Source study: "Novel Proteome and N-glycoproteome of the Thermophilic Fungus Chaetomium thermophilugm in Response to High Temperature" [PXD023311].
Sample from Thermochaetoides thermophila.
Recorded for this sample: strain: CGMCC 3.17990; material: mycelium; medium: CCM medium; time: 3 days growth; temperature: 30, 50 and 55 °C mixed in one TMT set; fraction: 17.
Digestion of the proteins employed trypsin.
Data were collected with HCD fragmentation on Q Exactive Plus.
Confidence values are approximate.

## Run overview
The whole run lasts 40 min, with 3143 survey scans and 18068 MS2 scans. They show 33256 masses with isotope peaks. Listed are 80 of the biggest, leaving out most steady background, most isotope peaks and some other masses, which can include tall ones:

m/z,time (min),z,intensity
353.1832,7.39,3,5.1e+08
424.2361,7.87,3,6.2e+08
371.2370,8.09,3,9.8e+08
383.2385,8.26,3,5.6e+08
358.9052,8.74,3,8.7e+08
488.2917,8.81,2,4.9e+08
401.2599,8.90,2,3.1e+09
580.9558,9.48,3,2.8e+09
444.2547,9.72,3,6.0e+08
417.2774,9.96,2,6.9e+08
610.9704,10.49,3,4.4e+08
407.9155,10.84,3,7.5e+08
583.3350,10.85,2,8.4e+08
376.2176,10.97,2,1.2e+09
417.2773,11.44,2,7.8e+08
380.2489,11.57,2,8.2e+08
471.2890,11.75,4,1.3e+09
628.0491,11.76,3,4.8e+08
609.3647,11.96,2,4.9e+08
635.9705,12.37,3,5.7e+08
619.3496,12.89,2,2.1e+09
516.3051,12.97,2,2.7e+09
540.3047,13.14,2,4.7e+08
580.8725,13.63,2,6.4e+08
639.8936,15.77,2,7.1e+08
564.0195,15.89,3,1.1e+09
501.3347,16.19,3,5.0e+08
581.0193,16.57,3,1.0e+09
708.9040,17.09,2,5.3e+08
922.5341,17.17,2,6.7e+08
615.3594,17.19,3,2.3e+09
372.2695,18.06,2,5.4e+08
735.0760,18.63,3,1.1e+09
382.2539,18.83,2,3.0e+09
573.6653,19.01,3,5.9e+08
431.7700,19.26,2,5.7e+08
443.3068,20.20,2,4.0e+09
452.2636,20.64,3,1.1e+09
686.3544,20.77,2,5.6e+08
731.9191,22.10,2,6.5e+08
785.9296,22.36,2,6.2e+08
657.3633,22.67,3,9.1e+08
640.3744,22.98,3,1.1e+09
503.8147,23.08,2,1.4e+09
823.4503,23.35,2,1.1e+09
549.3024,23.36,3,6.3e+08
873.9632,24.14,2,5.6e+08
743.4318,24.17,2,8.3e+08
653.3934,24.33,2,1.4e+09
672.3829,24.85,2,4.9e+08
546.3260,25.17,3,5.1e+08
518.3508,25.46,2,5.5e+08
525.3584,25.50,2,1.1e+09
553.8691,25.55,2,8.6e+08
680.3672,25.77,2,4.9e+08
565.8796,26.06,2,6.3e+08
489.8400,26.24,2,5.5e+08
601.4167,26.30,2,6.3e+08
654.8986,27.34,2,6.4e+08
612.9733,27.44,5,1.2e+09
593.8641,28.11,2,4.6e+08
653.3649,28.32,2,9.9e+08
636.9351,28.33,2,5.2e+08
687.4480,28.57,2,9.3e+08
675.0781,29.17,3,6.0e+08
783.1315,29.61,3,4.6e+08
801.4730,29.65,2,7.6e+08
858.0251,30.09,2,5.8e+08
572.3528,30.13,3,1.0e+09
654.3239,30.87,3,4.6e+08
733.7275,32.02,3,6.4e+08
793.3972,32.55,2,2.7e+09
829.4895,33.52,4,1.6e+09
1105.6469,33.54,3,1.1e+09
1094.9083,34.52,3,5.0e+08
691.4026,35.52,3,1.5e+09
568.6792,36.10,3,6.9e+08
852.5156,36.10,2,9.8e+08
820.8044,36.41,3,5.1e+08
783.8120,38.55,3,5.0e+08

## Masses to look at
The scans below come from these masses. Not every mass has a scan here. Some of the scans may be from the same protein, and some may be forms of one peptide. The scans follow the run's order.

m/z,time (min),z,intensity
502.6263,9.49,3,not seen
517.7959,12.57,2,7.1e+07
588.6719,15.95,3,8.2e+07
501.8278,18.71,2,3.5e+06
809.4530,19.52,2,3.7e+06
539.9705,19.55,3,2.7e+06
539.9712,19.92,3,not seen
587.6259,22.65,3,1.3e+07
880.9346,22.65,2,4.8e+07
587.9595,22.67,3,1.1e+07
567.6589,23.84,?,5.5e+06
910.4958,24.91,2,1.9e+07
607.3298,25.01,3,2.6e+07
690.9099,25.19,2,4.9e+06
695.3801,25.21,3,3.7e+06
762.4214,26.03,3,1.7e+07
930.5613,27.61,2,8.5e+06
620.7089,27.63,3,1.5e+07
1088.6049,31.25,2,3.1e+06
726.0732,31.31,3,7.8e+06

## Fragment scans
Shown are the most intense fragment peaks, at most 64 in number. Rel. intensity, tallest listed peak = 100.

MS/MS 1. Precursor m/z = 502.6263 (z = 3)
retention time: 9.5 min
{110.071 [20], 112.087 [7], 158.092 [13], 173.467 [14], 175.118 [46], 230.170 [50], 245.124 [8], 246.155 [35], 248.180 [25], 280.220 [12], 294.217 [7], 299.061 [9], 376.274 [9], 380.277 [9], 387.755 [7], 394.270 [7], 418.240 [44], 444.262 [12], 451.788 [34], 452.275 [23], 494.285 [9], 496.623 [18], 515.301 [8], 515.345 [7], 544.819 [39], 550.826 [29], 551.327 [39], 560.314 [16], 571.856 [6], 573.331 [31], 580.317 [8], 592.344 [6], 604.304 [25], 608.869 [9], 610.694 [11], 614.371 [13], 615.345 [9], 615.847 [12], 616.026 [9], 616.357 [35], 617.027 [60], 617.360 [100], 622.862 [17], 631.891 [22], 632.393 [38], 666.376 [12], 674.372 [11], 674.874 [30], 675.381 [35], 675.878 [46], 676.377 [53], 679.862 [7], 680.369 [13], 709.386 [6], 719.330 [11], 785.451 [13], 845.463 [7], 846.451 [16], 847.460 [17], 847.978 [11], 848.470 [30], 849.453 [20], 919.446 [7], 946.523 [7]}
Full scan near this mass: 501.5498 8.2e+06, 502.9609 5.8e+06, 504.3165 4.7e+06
Leading candidate: [TMT6plex]-K[TMT6plex]TVDADGVSR
Match probability: 0.99
Peak labels: 112.087: imm(R-NH3); 158.092: y1-NH3; 175.118: y1; 230.170: intact tag; 245.124: y2-NH3; 294.217: b1^2; 418.240: y4; 451.788: b4^2; 496.623: prec-H2O^3; 544.819: b6^2; 573.331: b7^2; 604.304: y6; 622.862: b8^2; 666.376: b9^2; 719.330: y7; 919.446: y9

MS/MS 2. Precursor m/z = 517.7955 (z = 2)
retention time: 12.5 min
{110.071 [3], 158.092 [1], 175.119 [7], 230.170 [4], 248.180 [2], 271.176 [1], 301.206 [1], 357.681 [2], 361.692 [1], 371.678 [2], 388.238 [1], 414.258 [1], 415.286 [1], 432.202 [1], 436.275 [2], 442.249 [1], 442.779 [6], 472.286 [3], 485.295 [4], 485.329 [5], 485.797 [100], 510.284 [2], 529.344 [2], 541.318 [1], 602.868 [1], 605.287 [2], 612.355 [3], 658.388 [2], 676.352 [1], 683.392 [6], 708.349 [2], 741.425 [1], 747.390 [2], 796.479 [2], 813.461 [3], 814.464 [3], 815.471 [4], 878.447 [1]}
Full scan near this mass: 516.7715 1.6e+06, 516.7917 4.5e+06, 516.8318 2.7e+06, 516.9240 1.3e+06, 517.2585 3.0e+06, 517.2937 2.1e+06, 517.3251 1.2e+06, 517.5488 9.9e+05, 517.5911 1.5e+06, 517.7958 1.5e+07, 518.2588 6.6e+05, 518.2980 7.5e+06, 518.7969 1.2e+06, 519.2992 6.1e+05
Leading candidate: [TMT6plex]-M[Oxidation]EVAALR
Match probability: 0.90
Peak labels: 158.092: y1-NH3; 175.119: y1; 230.170: intact tag; 271.176: y2-NH3; 442.249: b2-CH4SO; 485.797: prec-CH4SO^2; 529.344: y5; 541.318: b3-CH4SO; 612.355: b4-CH4SO; 658.388: y6; 676.352: b4; 683.392: b5-CH4SO; 747.390: b5; 796.479: b6-CH4SO

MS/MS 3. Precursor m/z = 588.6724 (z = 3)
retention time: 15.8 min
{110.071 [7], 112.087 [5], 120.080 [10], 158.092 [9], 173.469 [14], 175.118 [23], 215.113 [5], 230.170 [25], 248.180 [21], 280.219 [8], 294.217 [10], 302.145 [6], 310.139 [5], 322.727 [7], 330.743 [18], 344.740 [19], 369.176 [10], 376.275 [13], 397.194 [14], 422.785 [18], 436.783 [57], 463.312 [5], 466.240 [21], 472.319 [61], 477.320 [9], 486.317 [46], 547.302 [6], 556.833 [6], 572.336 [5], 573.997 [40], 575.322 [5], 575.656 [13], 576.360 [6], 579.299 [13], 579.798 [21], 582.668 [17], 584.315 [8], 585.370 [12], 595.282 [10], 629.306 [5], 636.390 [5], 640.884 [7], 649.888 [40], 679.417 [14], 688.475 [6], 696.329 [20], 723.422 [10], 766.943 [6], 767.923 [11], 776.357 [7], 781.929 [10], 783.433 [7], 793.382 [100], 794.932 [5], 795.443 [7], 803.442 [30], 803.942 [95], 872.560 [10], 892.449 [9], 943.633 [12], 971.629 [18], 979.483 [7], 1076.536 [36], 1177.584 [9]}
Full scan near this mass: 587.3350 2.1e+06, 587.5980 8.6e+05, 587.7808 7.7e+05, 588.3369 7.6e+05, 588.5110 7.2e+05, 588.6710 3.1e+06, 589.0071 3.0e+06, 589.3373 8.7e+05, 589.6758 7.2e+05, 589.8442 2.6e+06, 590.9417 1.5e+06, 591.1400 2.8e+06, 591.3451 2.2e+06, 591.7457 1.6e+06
Leading candidate: [TMT6plex]-K[TMT6plex]TPSVPTEFSGR
Match probability: 0.99
Peak labels: 112.087: imm(R-NH3); 120.080: imm(F); 158.092: y1-NH3; 175.118: y1; 215.113: y2-NH3; 230.170: intact tag; 294.217: b1^2; 302.145: y3-NH3; 344.740: b2^2; 397.194: y7^2; 436.783: b4^2; 466.240: y4; 486.317: b5^2; 576.360: b7-H2O^2; 582.668: prec-H2O^3; 585.370: b7^2; 595.282: y5; 640.884: b8-H2O^2; 649.888: b8^2; 688.475: b2; 696.329: y6; 723.422: b9^2; 766.943: b10^2; 776.357: y7-NH3; 793.382: y7; 795.443: b11^2; 872.560: b4; 892.449: y8; 943.633: a5; 971.629: b5; 979.483: y9; 1076.536: y10; 1177.584: y11

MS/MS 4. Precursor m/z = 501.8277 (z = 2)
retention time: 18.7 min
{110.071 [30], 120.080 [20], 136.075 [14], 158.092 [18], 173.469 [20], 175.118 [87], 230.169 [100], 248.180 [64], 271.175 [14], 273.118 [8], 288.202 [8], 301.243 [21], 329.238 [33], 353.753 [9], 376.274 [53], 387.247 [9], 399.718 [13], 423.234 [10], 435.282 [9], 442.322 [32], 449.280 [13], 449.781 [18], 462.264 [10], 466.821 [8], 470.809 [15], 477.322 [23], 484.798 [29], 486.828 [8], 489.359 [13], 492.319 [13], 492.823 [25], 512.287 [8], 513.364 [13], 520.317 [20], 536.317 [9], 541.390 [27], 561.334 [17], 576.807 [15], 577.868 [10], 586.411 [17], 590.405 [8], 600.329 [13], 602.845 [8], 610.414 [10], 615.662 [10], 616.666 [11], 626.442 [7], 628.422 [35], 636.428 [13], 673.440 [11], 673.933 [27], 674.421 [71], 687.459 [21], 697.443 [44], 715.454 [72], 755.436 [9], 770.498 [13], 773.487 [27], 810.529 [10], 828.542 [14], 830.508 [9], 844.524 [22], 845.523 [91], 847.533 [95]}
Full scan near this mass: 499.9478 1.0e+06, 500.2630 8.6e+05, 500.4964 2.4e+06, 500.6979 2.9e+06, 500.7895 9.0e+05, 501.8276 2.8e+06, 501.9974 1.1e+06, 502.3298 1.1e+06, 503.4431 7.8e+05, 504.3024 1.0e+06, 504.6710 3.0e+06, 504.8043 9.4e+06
Leading candidate: [TMT6plex]-VIVSSLR
Match probability: 0.85
Next best: [TMT6plex]-VLVSSIR (0.10)
The I/L forms fit the peaks equally well.
Peak labels under the best match: 158.092: y1-NH3; 175.118: y1; 230.169: intact tag; 271.175: y2-NH3; 288.202: y2; 301.243: a1; 329.238: b1; 442.322: b2; 462.264: y4; 492.823: prec-H2O^2; 541.390: b3; 561.334: y5; 610.414: b4-H2O; 628.422: b4; 674.421: y6; 687.459: a5; 697.443: b5-H2O; 715.454: b5; 810.529: b6-H2O; 828.542: b6

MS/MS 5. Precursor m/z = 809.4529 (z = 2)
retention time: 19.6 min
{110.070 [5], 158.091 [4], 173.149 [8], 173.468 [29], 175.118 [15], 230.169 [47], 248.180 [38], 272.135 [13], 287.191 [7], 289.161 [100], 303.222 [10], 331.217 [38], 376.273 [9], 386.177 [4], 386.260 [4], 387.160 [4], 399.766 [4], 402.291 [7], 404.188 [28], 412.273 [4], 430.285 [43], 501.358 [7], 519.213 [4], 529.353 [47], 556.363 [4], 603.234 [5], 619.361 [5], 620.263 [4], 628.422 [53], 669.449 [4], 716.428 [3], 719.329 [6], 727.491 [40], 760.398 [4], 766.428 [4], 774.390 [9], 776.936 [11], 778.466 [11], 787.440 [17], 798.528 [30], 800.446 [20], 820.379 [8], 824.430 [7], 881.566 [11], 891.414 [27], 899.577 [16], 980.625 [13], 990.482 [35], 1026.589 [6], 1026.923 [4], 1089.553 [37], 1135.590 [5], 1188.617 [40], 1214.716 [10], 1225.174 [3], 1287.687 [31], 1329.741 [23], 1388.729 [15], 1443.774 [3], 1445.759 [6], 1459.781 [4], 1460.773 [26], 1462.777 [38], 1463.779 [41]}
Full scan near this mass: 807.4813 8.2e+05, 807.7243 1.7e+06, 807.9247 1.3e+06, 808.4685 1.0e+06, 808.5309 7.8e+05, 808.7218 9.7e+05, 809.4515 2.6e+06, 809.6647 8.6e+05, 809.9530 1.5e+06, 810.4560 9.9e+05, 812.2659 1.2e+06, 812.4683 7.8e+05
Leading candidate: [TMT6plex]-TVVVVATVTDDNR
Match probability: 0.99
Peak labels: 158.091: y1-NH3; 175.118: y1; 230.169: intact tag; 272.135: y2-NH3; 289.161: y2; 303.222: a1; 331.217: b1; 386.177: y3-H2O; 387.160: y3-NH3; 402.291: a2; 404.188: y3; 412.273: b2-H2O; 430.285: b2; 501.358: a3; 519.213: y4; 529.353: b3; 603.234: y5-NH3; 620.263: y5; 628.422: b4; 719.329: y6; 727.491: b5; 798.528: b6; 800.446: prec-H2O^2; 820.379: y7; 881.566: b7-H2O; 891.414: y8; 899.577: b7; 980.625: b8-H2O; 990.482: y9; 1089.553: y10; 1188.617: y11; 1214.716: b10; 1287.687: y12; 1329.741: b11; 1443.774: b12

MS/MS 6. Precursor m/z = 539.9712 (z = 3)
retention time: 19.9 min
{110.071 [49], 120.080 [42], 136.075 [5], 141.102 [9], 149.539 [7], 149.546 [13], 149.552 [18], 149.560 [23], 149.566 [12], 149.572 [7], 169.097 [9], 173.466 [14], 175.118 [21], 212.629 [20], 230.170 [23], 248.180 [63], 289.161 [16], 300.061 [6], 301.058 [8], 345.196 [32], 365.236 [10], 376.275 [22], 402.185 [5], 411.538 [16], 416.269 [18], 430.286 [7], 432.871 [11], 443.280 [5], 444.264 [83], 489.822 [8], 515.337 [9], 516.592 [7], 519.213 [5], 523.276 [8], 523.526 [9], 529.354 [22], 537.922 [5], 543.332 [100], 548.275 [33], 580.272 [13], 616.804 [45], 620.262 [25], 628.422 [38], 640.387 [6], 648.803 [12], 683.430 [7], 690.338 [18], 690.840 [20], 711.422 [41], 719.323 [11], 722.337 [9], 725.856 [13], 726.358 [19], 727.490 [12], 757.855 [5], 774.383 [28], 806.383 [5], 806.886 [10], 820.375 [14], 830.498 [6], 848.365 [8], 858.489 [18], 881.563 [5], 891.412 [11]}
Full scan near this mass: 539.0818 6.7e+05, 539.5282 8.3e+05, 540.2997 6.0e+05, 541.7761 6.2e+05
The same neutral mass as scan 5, in a different charge state and at about the same time. Shared peaks include that scan's b5, y1, y2, y4, y5, y6, y7 and y8.
Leading candidate: [TMT6plex]-TVVVVATVTDDNR
Match probability: 0.99
Peak labels: 175.118: y1; 230.170: intact tag; 289.161: y2; 430.286: b2; 519.213: y4; 529.354: b3; 620.262: y5; 628.422: b4; 719.323: y6; 727.490: b5; 820.375: y7; 881.563: b7-H2O; 891.412: y8

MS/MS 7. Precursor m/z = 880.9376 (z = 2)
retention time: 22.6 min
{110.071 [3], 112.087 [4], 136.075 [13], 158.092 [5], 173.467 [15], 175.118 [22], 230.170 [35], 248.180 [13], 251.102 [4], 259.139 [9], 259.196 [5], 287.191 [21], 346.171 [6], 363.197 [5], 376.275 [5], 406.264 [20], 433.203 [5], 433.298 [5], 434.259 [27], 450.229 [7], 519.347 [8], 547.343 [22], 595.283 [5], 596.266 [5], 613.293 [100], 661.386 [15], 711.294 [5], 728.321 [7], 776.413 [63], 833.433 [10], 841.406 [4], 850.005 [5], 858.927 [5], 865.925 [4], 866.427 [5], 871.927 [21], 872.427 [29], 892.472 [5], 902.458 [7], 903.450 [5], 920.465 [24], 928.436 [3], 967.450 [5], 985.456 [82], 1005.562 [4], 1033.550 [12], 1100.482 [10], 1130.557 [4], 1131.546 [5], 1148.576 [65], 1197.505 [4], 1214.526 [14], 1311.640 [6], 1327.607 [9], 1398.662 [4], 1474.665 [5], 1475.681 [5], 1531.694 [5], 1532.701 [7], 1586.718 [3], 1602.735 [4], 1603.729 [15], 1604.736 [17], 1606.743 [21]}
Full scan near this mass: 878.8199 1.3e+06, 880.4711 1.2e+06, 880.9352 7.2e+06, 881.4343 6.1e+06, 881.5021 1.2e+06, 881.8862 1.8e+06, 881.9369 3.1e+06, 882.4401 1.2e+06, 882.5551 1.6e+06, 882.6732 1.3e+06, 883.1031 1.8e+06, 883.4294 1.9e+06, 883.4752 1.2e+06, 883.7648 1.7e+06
Leading candidate: [TMT6plex]-GFLNDGSIDYSSTR
Match probability: 0.99
Peak labels: 112.087: imm(R-NH3); 136.075: imm(Y); 158.092: y1-NH3; 175.118: y1; 230.170: intact tag; 251.102: internal YS; 259.139: y2-NH3; 259.196: a1; 287.191: b1; 346.171: y3-NH3; 363.197: y3; 406.264: a2; 433.203: y4-NH3; 434.259: b2; 450.229: y4; 519.347: a3; 547.343: b3; 595.283: y5-H2O; 596.266: y5-NH3; 613.293: y5; 661.386: b4; 711.294: y6-NH3; 728.321: y6; 776.413: b5; 833.433: b6; 841.406: y7; 871.927: prec-H2O^2; 872.427: prec-NH3^2; 892.472: a7; 902.458: b7-H2O; 920.465: b7; 928.436: y8; 967.450: y9-H2O; 985.456: y9; 1033.550: b8; 1100.482: y10; 1130.557: b9-H2O; 1131.546: b9-NH3; 1148.576: b9; 1197.505: y11-NH3; 1214.526: y11; 1311.640: b10; 1327.607: y12; 1398.662: b11; 1474.665: y13; 1475.681: y13 M+1

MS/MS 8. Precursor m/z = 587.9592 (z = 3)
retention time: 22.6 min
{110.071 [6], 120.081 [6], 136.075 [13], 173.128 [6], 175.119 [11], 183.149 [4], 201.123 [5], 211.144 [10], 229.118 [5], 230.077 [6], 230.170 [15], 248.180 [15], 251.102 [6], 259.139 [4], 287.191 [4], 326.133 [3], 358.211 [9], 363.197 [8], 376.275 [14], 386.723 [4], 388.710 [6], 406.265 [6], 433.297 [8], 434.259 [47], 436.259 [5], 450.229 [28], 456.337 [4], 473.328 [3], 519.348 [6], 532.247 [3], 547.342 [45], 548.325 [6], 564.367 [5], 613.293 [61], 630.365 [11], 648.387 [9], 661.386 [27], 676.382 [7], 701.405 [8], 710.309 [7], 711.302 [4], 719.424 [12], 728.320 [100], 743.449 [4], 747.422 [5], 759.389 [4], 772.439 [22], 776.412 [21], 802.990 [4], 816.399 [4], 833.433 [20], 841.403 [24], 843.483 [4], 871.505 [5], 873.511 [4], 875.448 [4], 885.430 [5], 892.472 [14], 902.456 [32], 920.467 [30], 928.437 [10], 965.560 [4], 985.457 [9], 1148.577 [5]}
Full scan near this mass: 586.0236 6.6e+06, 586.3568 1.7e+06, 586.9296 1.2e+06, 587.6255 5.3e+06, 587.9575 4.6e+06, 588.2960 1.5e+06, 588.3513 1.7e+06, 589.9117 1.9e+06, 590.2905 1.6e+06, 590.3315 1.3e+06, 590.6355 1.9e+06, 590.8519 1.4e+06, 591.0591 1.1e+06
Leading candidate: [TMT6plex]-GFLNDGSIDYSSTR at M+1
Match probability: 0.99
Peak labels: 120.081: imm(F); 136.075: imm(Y); 173.128: internal SI-CO; 175.119: y1; 201.123: internal SI; 229.118: internal ID; 230.077: internal ND; 230.170: intact tag; 251.102: internal YS; 259.139: y2-NH3; 287.191: b1; 363.197: y3; 406.265: a2; 434.259: b2; 450.229: y4; 519.348: a3; 547.342: b3; 613.293: y5; 661.386: b4; 710.309: y6-H2O; 728.320: y6; 759.389: b5-NH3; 776.412: b5; 816.399: b6-NH3; 833.433: b6; 841.403: y7; 892.472: a7; 902.456: b7-H2O; 920.467: b7; 928.437: y8; 985.457: y9; 1148.577: b9

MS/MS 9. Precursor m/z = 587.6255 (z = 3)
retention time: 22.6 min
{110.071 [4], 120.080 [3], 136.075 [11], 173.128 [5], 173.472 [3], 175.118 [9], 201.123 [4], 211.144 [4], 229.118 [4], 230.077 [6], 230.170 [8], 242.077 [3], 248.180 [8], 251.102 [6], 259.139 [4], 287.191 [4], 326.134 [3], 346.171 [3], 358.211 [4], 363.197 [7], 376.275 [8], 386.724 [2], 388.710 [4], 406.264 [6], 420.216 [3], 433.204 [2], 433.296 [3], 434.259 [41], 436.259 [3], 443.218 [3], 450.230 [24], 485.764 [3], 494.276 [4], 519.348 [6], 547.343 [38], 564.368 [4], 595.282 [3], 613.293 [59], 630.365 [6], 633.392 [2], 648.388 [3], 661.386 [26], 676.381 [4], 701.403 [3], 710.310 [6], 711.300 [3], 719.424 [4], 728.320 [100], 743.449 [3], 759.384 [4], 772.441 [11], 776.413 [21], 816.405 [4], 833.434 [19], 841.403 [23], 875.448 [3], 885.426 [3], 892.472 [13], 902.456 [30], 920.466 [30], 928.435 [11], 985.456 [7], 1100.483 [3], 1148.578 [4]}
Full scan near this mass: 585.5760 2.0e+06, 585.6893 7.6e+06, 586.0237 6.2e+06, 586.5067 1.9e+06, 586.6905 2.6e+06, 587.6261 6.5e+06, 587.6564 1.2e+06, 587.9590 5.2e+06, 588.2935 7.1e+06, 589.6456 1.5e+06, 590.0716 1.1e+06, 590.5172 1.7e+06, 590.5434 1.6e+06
Same neutral mass as scan 7, at another charge and at about the same time. Shared peaks include that scan's y3, y4, y5, y6, y7, y8, y9 and y10.
Leading candidate: [TMT6plex]-GFLNDGSIDYSSTR
Match probability: 0.99
Peak labels: 120.080: imm(F); 136.075: imm(Y); 173.128: internal SI-CO; 175.118: y1; 201.123: internal SI; 229.118: internal ID; 230.077: internal ND; 230.170: intact tag; 251.102: internal YS; 259.139: y2-NH3; 287.191: b1; 346.171: y3-NH3; 363.197: y3; 406.264: a2; 433.204: y4-NH3; 434.259: b2; 450.230: y4; 519.348: a3; 547.343: b3; 595.282: y5-H2O; 613.293: y5; 633.392: a4; 661.386: b4; 710.310: y6-H2O; 728.320: y6; 759.384: b5-NH3; 776.413: b5; 816.405: b6-NH3; 833.434: b6; 841.403: y7; 892.472: a7; 902.456: b7-H2O; 920.466: b7; 928.435: y8; 985.456: y9; 1100.483: y10; 1148.578: b9

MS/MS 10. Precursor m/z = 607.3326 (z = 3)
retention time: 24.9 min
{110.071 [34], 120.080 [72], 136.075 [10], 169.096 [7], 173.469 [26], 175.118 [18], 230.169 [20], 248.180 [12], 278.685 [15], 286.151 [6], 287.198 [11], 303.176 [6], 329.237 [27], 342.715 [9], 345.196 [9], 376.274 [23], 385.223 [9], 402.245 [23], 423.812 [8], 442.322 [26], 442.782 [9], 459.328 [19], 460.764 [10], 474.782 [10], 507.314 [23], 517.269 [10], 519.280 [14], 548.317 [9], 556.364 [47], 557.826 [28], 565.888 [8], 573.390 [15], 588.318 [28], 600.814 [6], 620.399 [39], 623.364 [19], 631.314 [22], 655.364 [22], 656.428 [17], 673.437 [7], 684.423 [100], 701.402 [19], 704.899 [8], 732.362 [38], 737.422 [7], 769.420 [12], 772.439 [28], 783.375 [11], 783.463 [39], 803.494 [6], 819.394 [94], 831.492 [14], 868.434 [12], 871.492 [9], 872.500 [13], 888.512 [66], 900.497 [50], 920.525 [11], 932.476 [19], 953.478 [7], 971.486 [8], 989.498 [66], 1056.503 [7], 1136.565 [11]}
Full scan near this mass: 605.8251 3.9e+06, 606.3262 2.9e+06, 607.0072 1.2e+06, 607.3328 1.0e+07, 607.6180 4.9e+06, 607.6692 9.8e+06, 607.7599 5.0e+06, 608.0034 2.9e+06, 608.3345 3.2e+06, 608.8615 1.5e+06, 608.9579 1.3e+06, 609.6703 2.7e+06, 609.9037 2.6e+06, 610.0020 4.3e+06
Leading candidate: [TMT6plex]-VLNQFGLSTNDVQR
Match probability: 0.99
Peak labels: 120.080: imm(F); 175.118: y1; 230.169: intact tag; 286.151: y2-NH3; 303.176: y2; 329.237: b1; 402.245: y3; 442.322: b2; 517.269: y4; 556.364: b3; 631.314: y5; 656.428: a4; 684.423: b4; 732.362: y6; 803.494: a5; 819.394: y7; 831.492: b5; 871.492: b6-NH3; 888.512: b6; 932.476: y8; 971.486: y9-H2O; 989.498: y9; 1136.565: y10

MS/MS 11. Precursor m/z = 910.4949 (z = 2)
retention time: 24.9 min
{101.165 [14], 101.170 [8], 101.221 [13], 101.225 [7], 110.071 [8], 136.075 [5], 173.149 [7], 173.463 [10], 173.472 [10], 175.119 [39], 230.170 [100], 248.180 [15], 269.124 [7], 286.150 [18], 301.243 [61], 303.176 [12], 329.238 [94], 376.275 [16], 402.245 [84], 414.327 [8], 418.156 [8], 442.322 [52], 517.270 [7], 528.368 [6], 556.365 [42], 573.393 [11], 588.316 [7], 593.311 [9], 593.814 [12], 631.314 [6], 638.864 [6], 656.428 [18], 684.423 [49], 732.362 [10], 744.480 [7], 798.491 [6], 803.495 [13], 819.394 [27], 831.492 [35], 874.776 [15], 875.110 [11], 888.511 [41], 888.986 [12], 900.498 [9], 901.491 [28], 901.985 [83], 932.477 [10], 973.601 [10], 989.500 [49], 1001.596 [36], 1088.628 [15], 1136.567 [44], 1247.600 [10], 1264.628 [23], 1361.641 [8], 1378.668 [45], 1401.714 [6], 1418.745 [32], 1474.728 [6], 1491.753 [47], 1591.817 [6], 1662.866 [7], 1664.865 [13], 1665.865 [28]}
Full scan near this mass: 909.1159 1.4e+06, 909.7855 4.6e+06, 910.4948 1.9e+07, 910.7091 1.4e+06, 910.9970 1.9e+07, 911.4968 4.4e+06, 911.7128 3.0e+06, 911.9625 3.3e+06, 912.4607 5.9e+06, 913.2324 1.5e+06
The same neutral mass as scan 10, at another charge and at about the same time. Shared peaks include that scan's y3, y4, y5, y6, y7, y8, y9 and y10.
Leading candidate: [TMT6plex]-VLNQFGLSTNDVQR
Match probability: 0.99
Peak labels: 175.119: y1; 230.170: intact tag; 286.150: y2-NH3; 301.243: a1; 303.176: y2; 329.238: b1; 402.245: y3; 414.327: a2; 418.156: internal STND; 442.322: b2; 517.270: y4; 528.368: a3; 556.365: b3; 631.314: y5; 656.428: a4; 684.423: b4; 732.362: y6; 803.495: a5; 819.394: y7; 831.492: b5; 888.511: b6; 901.491: prec-H2O^2; 901.985: prec-NH3^2; 932.477: y8; 973.601: a7; 989.500: y9; 1001.596: b7; 1088.628: b8; 1136.567: y10; 1247.600: y11-NH3; 1264.628: y11; 1361.641: y12-NH3; 1378.668: y12; 1401.714: b11-NH3; 1418.745: b11; 1474.728: y13-NH3; 1491.753: y13

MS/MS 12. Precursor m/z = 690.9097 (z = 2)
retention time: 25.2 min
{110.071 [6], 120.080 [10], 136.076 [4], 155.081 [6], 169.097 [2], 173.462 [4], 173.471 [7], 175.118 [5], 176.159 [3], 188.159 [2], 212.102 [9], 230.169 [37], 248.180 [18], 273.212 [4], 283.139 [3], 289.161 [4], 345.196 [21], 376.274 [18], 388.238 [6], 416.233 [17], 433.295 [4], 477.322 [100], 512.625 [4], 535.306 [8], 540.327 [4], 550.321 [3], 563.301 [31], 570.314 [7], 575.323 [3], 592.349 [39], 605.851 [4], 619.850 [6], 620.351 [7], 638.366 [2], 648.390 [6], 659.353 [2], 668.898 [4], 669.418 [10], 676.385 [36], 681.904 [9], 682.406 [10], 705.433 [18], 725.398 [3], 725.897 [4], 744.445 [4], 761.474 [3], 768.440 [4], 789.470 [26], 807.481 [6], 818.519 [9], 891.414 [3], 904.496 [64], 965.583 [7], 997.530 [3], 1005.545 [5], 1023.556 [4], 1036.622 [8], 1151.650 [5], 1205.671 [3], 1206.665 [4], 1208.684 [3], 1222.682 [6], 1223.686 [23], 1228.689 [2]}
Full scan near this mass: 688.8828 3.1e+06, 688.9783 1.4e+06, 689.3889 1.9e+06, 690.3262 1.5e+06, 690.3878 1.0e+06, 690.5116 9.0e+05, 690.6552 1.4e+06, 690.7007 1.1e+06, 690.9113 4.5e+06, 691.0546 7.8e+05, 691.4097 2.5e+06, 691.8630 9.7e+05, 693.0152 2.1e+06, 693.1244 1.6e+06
Leading candidate: [TMT6plex]-DAFLLN[Deamidated]TK[TMT6plex]
Match probability: 0.99
Peak labels: 120.080: imm(F); 230.169: intact tag; 345.196: b1; 376.274: y1; 388.238: a2; 416.233: b2; 477.322: y2; 535.306: a3; 563.301: b3; 575.323: y3-NH3; 592.349: y3; 648.390: a4; 676.385: b4; 681.904: prec-H2O^2; 682.406: prec-H2O^2 M+1; 705.433: y4; 761.474: a5; 789.470: b5; 818.519: y5; 904.496: b6; 965.583: y6; 1005.545: b7; 1036.622: y7

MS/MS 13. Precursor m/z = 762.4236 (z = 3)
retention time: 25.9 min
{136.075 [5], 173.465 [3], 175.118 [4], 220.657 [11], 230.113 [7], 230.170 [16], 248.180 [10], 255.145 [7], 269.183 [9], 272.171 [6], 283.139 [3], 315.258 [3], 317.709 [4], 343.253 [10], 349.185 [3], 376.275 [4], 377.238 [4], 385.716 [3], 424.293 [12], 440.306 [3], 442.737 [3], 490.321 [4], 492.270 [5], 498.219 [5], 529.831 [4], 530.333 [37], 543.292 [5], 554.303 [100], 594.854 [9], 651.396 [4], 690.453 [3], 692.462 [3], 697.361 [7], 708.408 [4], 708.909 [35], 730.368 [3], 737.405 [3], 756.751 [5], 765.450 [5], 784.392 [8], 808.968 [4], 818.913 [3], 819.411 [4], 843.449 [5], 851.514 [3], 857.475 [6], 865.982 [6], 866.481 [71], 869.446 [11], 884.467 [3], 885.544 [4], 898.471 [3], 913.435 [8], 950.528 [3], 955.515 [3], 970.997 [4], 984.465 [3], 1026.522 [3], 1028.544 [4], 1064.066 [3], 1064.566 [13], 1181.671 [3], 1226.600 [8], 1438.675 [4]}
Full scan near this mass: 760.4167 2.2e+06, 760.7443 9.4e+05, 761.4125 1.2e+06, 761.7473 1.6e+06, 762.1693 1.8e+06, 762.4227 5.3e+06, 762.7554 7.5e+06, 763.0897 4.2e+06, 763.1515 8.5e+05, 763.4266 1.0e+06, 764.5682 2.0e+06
Leading candidate: [TMT6plex]-FLK[TMT6plex]PDELDLSDPANPR
Match probability: 0.99
Peak labels: 175.118: y1; 230.170: intact tag; 255.145: y2-NH3; 272.171: y2; 283.139: internal PAN; 377.238: b1; 424.293: b3^2; 490.321: b2; 530.333: b5^2; 554.303: y5; 594.854: b6^2; 651.396: b7^2; 708.909: b8^2; 756.751: prec-NH3^3; 765.450: b9^2; 808.968: b10^2; 857.475: b11-H2O^2; 866.481: b11^2; 869.446: y8; 898.471: y14^2; 950.528: b13^2; 984.465: y9; 1226.600: y11; 1438.675: y13

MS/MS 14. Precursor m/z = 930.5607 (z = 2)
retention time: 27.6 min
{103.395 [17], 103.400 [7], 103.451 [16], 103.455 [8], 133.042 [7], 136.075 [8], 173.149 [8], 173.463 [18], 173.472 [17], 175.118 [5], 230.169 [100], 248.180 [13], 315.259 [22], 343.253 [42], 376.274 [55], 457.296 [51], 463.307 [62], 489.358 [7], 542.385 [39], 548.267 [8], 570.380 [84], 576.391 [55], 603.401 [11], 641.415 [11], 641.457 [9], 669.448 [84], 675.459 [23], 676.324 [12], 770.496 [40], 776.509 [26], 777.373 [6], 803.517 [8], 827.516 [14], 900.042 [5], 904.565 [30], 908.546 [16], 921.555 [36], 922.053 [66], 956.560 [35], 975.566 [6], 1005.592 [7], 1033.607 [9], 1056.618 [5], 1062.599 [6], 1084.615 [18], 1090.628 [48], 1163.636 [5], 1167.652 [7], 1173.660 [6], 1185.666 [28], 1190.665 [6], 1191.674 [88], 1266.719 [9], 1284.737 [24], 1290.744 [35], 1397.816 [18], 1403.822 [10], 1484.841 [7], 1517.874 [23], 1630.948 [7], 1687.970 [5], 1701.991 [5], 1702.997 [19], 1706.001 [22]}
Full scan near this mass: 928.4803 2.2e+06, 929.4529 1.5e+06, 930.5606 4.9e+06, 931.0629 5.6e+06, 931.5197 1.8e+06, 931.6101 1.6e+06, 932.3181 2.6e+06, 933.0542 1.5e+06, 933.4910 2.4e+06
Leading candidate: [TMT6plex]-LNLVTGEQTVLSK[TMT6plex]
Match probability: 0.99
Peak labels: 230.169: intact tag; 315.259: a1; 343.253: b1; 376.274: y1; 457.296: b2; 463.307: y2; 542.385: a3; 570.380: b3; 576.391: y3; 641.457: a4; 669.448: b4; 675.459: y4; 770.496: b5; 776.509: y5; 827.516: b6; 904.565: y6; 921.555: prec-H2O^2; 922.053: prec-NH3^2; 956.560: b7; 1033.607: y7; 1056.618: a8; 1084.615: b8; 1090.628: y8; 1167.652: b9-H2O; 1173.660: y9-H2O; 1185.666: b9; 1191.674: y9; 1266.719: b10-H2O; 1284.737: b10; 1290.744: y10; 1397.816: b11; 1403.822: y11; 1484.841: b12; 1517.874: y12

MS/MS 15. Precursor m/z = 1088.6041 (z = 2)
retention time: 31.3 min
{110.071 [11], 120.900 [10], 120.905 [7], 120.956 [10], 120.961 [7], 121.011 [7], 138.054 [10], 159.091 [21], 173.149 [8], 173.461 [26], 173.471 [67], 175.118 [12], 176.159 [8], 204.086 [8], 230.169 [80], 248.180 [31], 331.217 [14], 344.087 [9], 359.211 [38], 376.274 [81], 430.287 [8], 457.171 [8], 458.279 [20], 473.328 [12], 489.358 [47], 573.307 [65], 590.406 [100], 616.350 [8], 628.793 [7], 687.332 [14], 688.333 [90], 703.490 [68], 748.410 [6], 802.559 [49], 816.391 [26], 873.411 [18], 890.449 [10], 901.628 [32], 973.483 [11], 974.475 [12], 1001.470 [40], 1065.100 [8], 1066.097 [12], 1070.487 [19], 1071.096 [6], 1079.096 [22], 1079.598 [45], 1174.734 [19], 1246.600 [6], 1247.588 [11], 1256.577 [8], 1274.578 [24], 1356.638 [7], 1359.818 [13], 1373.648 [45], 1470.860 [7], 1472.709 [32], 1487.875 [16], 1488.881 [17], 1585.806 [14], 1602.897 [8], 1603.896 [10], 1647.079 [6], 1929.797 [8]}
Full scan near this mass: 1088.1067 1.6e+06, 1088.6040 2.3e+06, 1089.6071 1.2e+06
Leading candidate: [TMT6plex]-EVDDQGQSWVVITLK[TMT6plex] at M+1
Match probability: 0.99
Peak labels: 159.091: imm(W); 230.169: intact tag; 331.217: a1; 359.211: b1; 376.274: y1; 430.287: a2; 458.279: b2; 489.358: y2; 573.307: b3; 590.406: y3; 688.333: b4; 703.490: y4; 802.559: y5; 816.391: b5; 873.411: b6; 901.628: y6; 1001.470: b7; 1070.487: b8-H2O; 1079.096: prec-H2O^2; 1079.598: prec-NH3^2; 1174.734: y8; 1256.577: b9-H2O; 1274.578: b9; 1359.818: y10; 1373.648: b10; 1472.709: b11; 1487.875: y11; 1488.881: y11 M+1; 1585.806: b12; 1602.897: y12; 1603.896: y12 M+1

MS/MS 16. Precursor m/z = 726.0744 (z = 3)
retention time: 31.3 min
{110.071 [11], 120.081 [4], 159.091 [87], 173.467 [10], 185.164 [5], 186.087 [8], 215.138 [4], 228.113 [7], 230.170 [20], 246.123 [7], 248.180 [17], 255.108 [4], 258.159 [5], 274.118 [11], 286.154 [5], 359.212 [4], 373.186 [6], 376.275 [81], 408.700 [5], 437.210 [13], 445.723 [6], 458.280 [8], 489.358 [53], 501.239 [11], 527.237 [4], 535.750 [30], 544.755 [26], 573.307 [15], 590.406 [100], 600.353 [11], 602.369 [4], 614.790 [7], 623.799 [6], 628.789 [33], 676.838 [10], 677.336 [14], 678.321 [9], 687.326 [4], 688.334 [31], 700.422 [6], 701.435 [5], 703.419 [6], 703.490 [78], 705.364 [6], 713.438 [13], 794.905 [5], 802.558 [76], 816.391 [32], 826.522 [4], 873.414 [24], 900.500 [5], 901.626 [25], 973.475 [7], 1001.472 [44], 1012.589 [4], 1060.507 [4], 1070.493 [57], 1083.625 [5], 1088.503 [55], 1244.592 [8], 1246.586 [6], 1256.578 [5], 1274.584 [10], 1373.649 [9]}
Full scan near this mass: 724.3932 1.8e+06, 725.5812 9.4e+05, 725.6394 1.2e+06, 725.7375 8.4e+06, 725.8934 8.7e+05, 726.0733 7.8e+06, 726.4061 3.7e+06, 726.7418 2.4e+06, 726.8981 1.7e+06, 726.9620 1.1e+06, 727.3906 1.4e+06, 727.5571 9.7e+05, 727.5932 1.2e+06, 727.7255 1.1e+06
Leading candidate: [TMT6plex]-EVDDQGQSWVVITLK[TMT6plex] at M+1
Match probability: 0.99
Peak labels: 159.091: imm(W); 186.087: internal QG; 215.138: internal IT; 230.170: intact tag; 246.123: internal SW-CO; 258.159: internal WV-CO; 274.118: internal SW; 286.154: internal WV; 359.212: b1; 373.186: internal SWV; 376.275: y1; 458.280: b2; 489.358: y2; 573.307: b3; 590.406: y3; 688.334: b4; 703.490: y4; 802.558: y5; 816.391: b5; 873.414: b6; 901.626: y6; 973.475: a7; 1001.472: b7; 1060.507: a8; 1070.493: b8-H2O; 1088.503: b8; 1246.586: a9; 1256.578: b9-H2O; 1274.584: b9; 1373.649: b10

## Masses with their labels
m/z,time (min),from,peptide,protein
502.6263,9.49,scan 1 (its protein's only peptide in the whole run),[TMT6plex]-K[TMT6plex]TVDADGVSR,Peroxisomal ATPase PEX1 (G0SCH3) (rests on one peptide)
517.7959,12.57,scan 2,[TMT6plex]-M[Oxidation]EVAALR,Ribosomal protein L18-like protein (G0S9B5)
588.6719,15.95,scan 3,[TMT6plex]-K[TMT6plex]TPSVPTEFSGR,Peptide hydrolase (G0RYX4)
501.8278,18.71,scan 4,[TMT6plex]-VIVSSLR,acetyl-CoA C-acyltransferase (G0S994)
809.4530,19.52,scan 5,[TMT6plex]-TVVVVATVTDDNR,Ribosomal protein L18-like protein (G0S9B5)
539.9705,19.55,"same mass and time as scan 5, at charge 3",[TMT6plex]-TVVVVATVTDDNR,Ribosomal protein L18-like protein (G0S9B5)
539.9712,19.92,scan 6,[TMT6plex]-TVVVVATVTDDNR,Ribosomal protein L18-like protein (G0S9B5)
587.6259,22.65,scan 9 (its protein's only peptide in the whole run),[TMT6plex]-GFLNDGSIDYSSTR,L-type lectin-like domain-containing protein (G0S5M0) (rests on one peptide)
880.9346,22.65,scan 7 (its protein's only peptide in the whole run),[TMT6plex]-GFLNDGSIDYSSTR,L-type lectin-like domain-containing protein (G0S5M0) (rests on one peptide)
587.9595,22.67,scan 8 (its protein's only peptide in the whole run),[TMT6plex]-GFLNDGSIDYSSTR at M+1,L-type lectin-like domain-containing protein (G0S5M0) (rests on one peptide)
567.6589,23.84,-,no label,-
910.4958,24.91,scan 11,[TMT6plex]-VLNQFGLSTNDVQR,acetyl-CoA C-acyltransferase (G0S994)
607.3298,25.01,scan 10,[TMT6plex]-VLNQFGLSTNDVQR,acetyl-CoA C-acyltransferase (G0S994)
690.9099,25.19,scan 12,[TMT6plex]-DAFLLN[Deamidated]TK[TMT6plex],Peptide hydrolase (G0RYX4)
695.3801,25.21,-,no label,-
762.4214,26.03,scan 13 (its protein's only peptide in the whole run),[TMT6plex]-FLK[TMT6plex]PDELDLSDPANPR,leucine--tRNA ligase (G0SGU5) (rests on one peptide)
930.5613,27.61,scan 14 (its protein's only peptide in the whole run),[TMT6plex]-LNLVTGEQTVLSK[TMT6plex],Uncharacterized protein (G0S6D7) (rests on one peptide)
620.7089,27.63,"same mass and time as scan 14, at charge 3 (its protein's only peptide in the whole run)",[TMT6plex]-LNLVTGEQTVLSK[TMT6plex],Uncharacterized protein (G0S6D7) (rests on one peptide)
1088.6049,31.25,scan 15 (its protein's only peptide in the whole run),[TMT6plex]-EVDDQGQSWVVITLK[TMT6plex] at M+1,cyn1 (rests on one peptide)
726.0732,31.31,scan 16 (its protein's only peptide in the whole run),[TMT6plex]-EVDDQGQSWVVITLK[TMT6plex] at M+1,cyn1 (rests on one peptide)

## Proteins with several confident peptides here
- Scans 2, 5 and 6: 2 peptides of Ribosomal protein L18-like protein (CTHT_0045230, G0S9B5, Chaetomium thermophilum). These scans cover residues 107-119 and 126-132 of its 213 residues.
- Scans 3 and 12: 2 peptides of Peptide hydrolase (CTHT_0000910, G0RYX4, Chaetomium thermophilum). These scans cover residues 376-387 and 444-451 of its 509 residues.
- Scans 4, 10 and 11: 2 peptides of acetyl-CoA C-acyltransferase (CTHT_0045020, G0S994, Chaetomium thermophilum). These scans cover residues 20-26 and 322-335 of its 419 residues.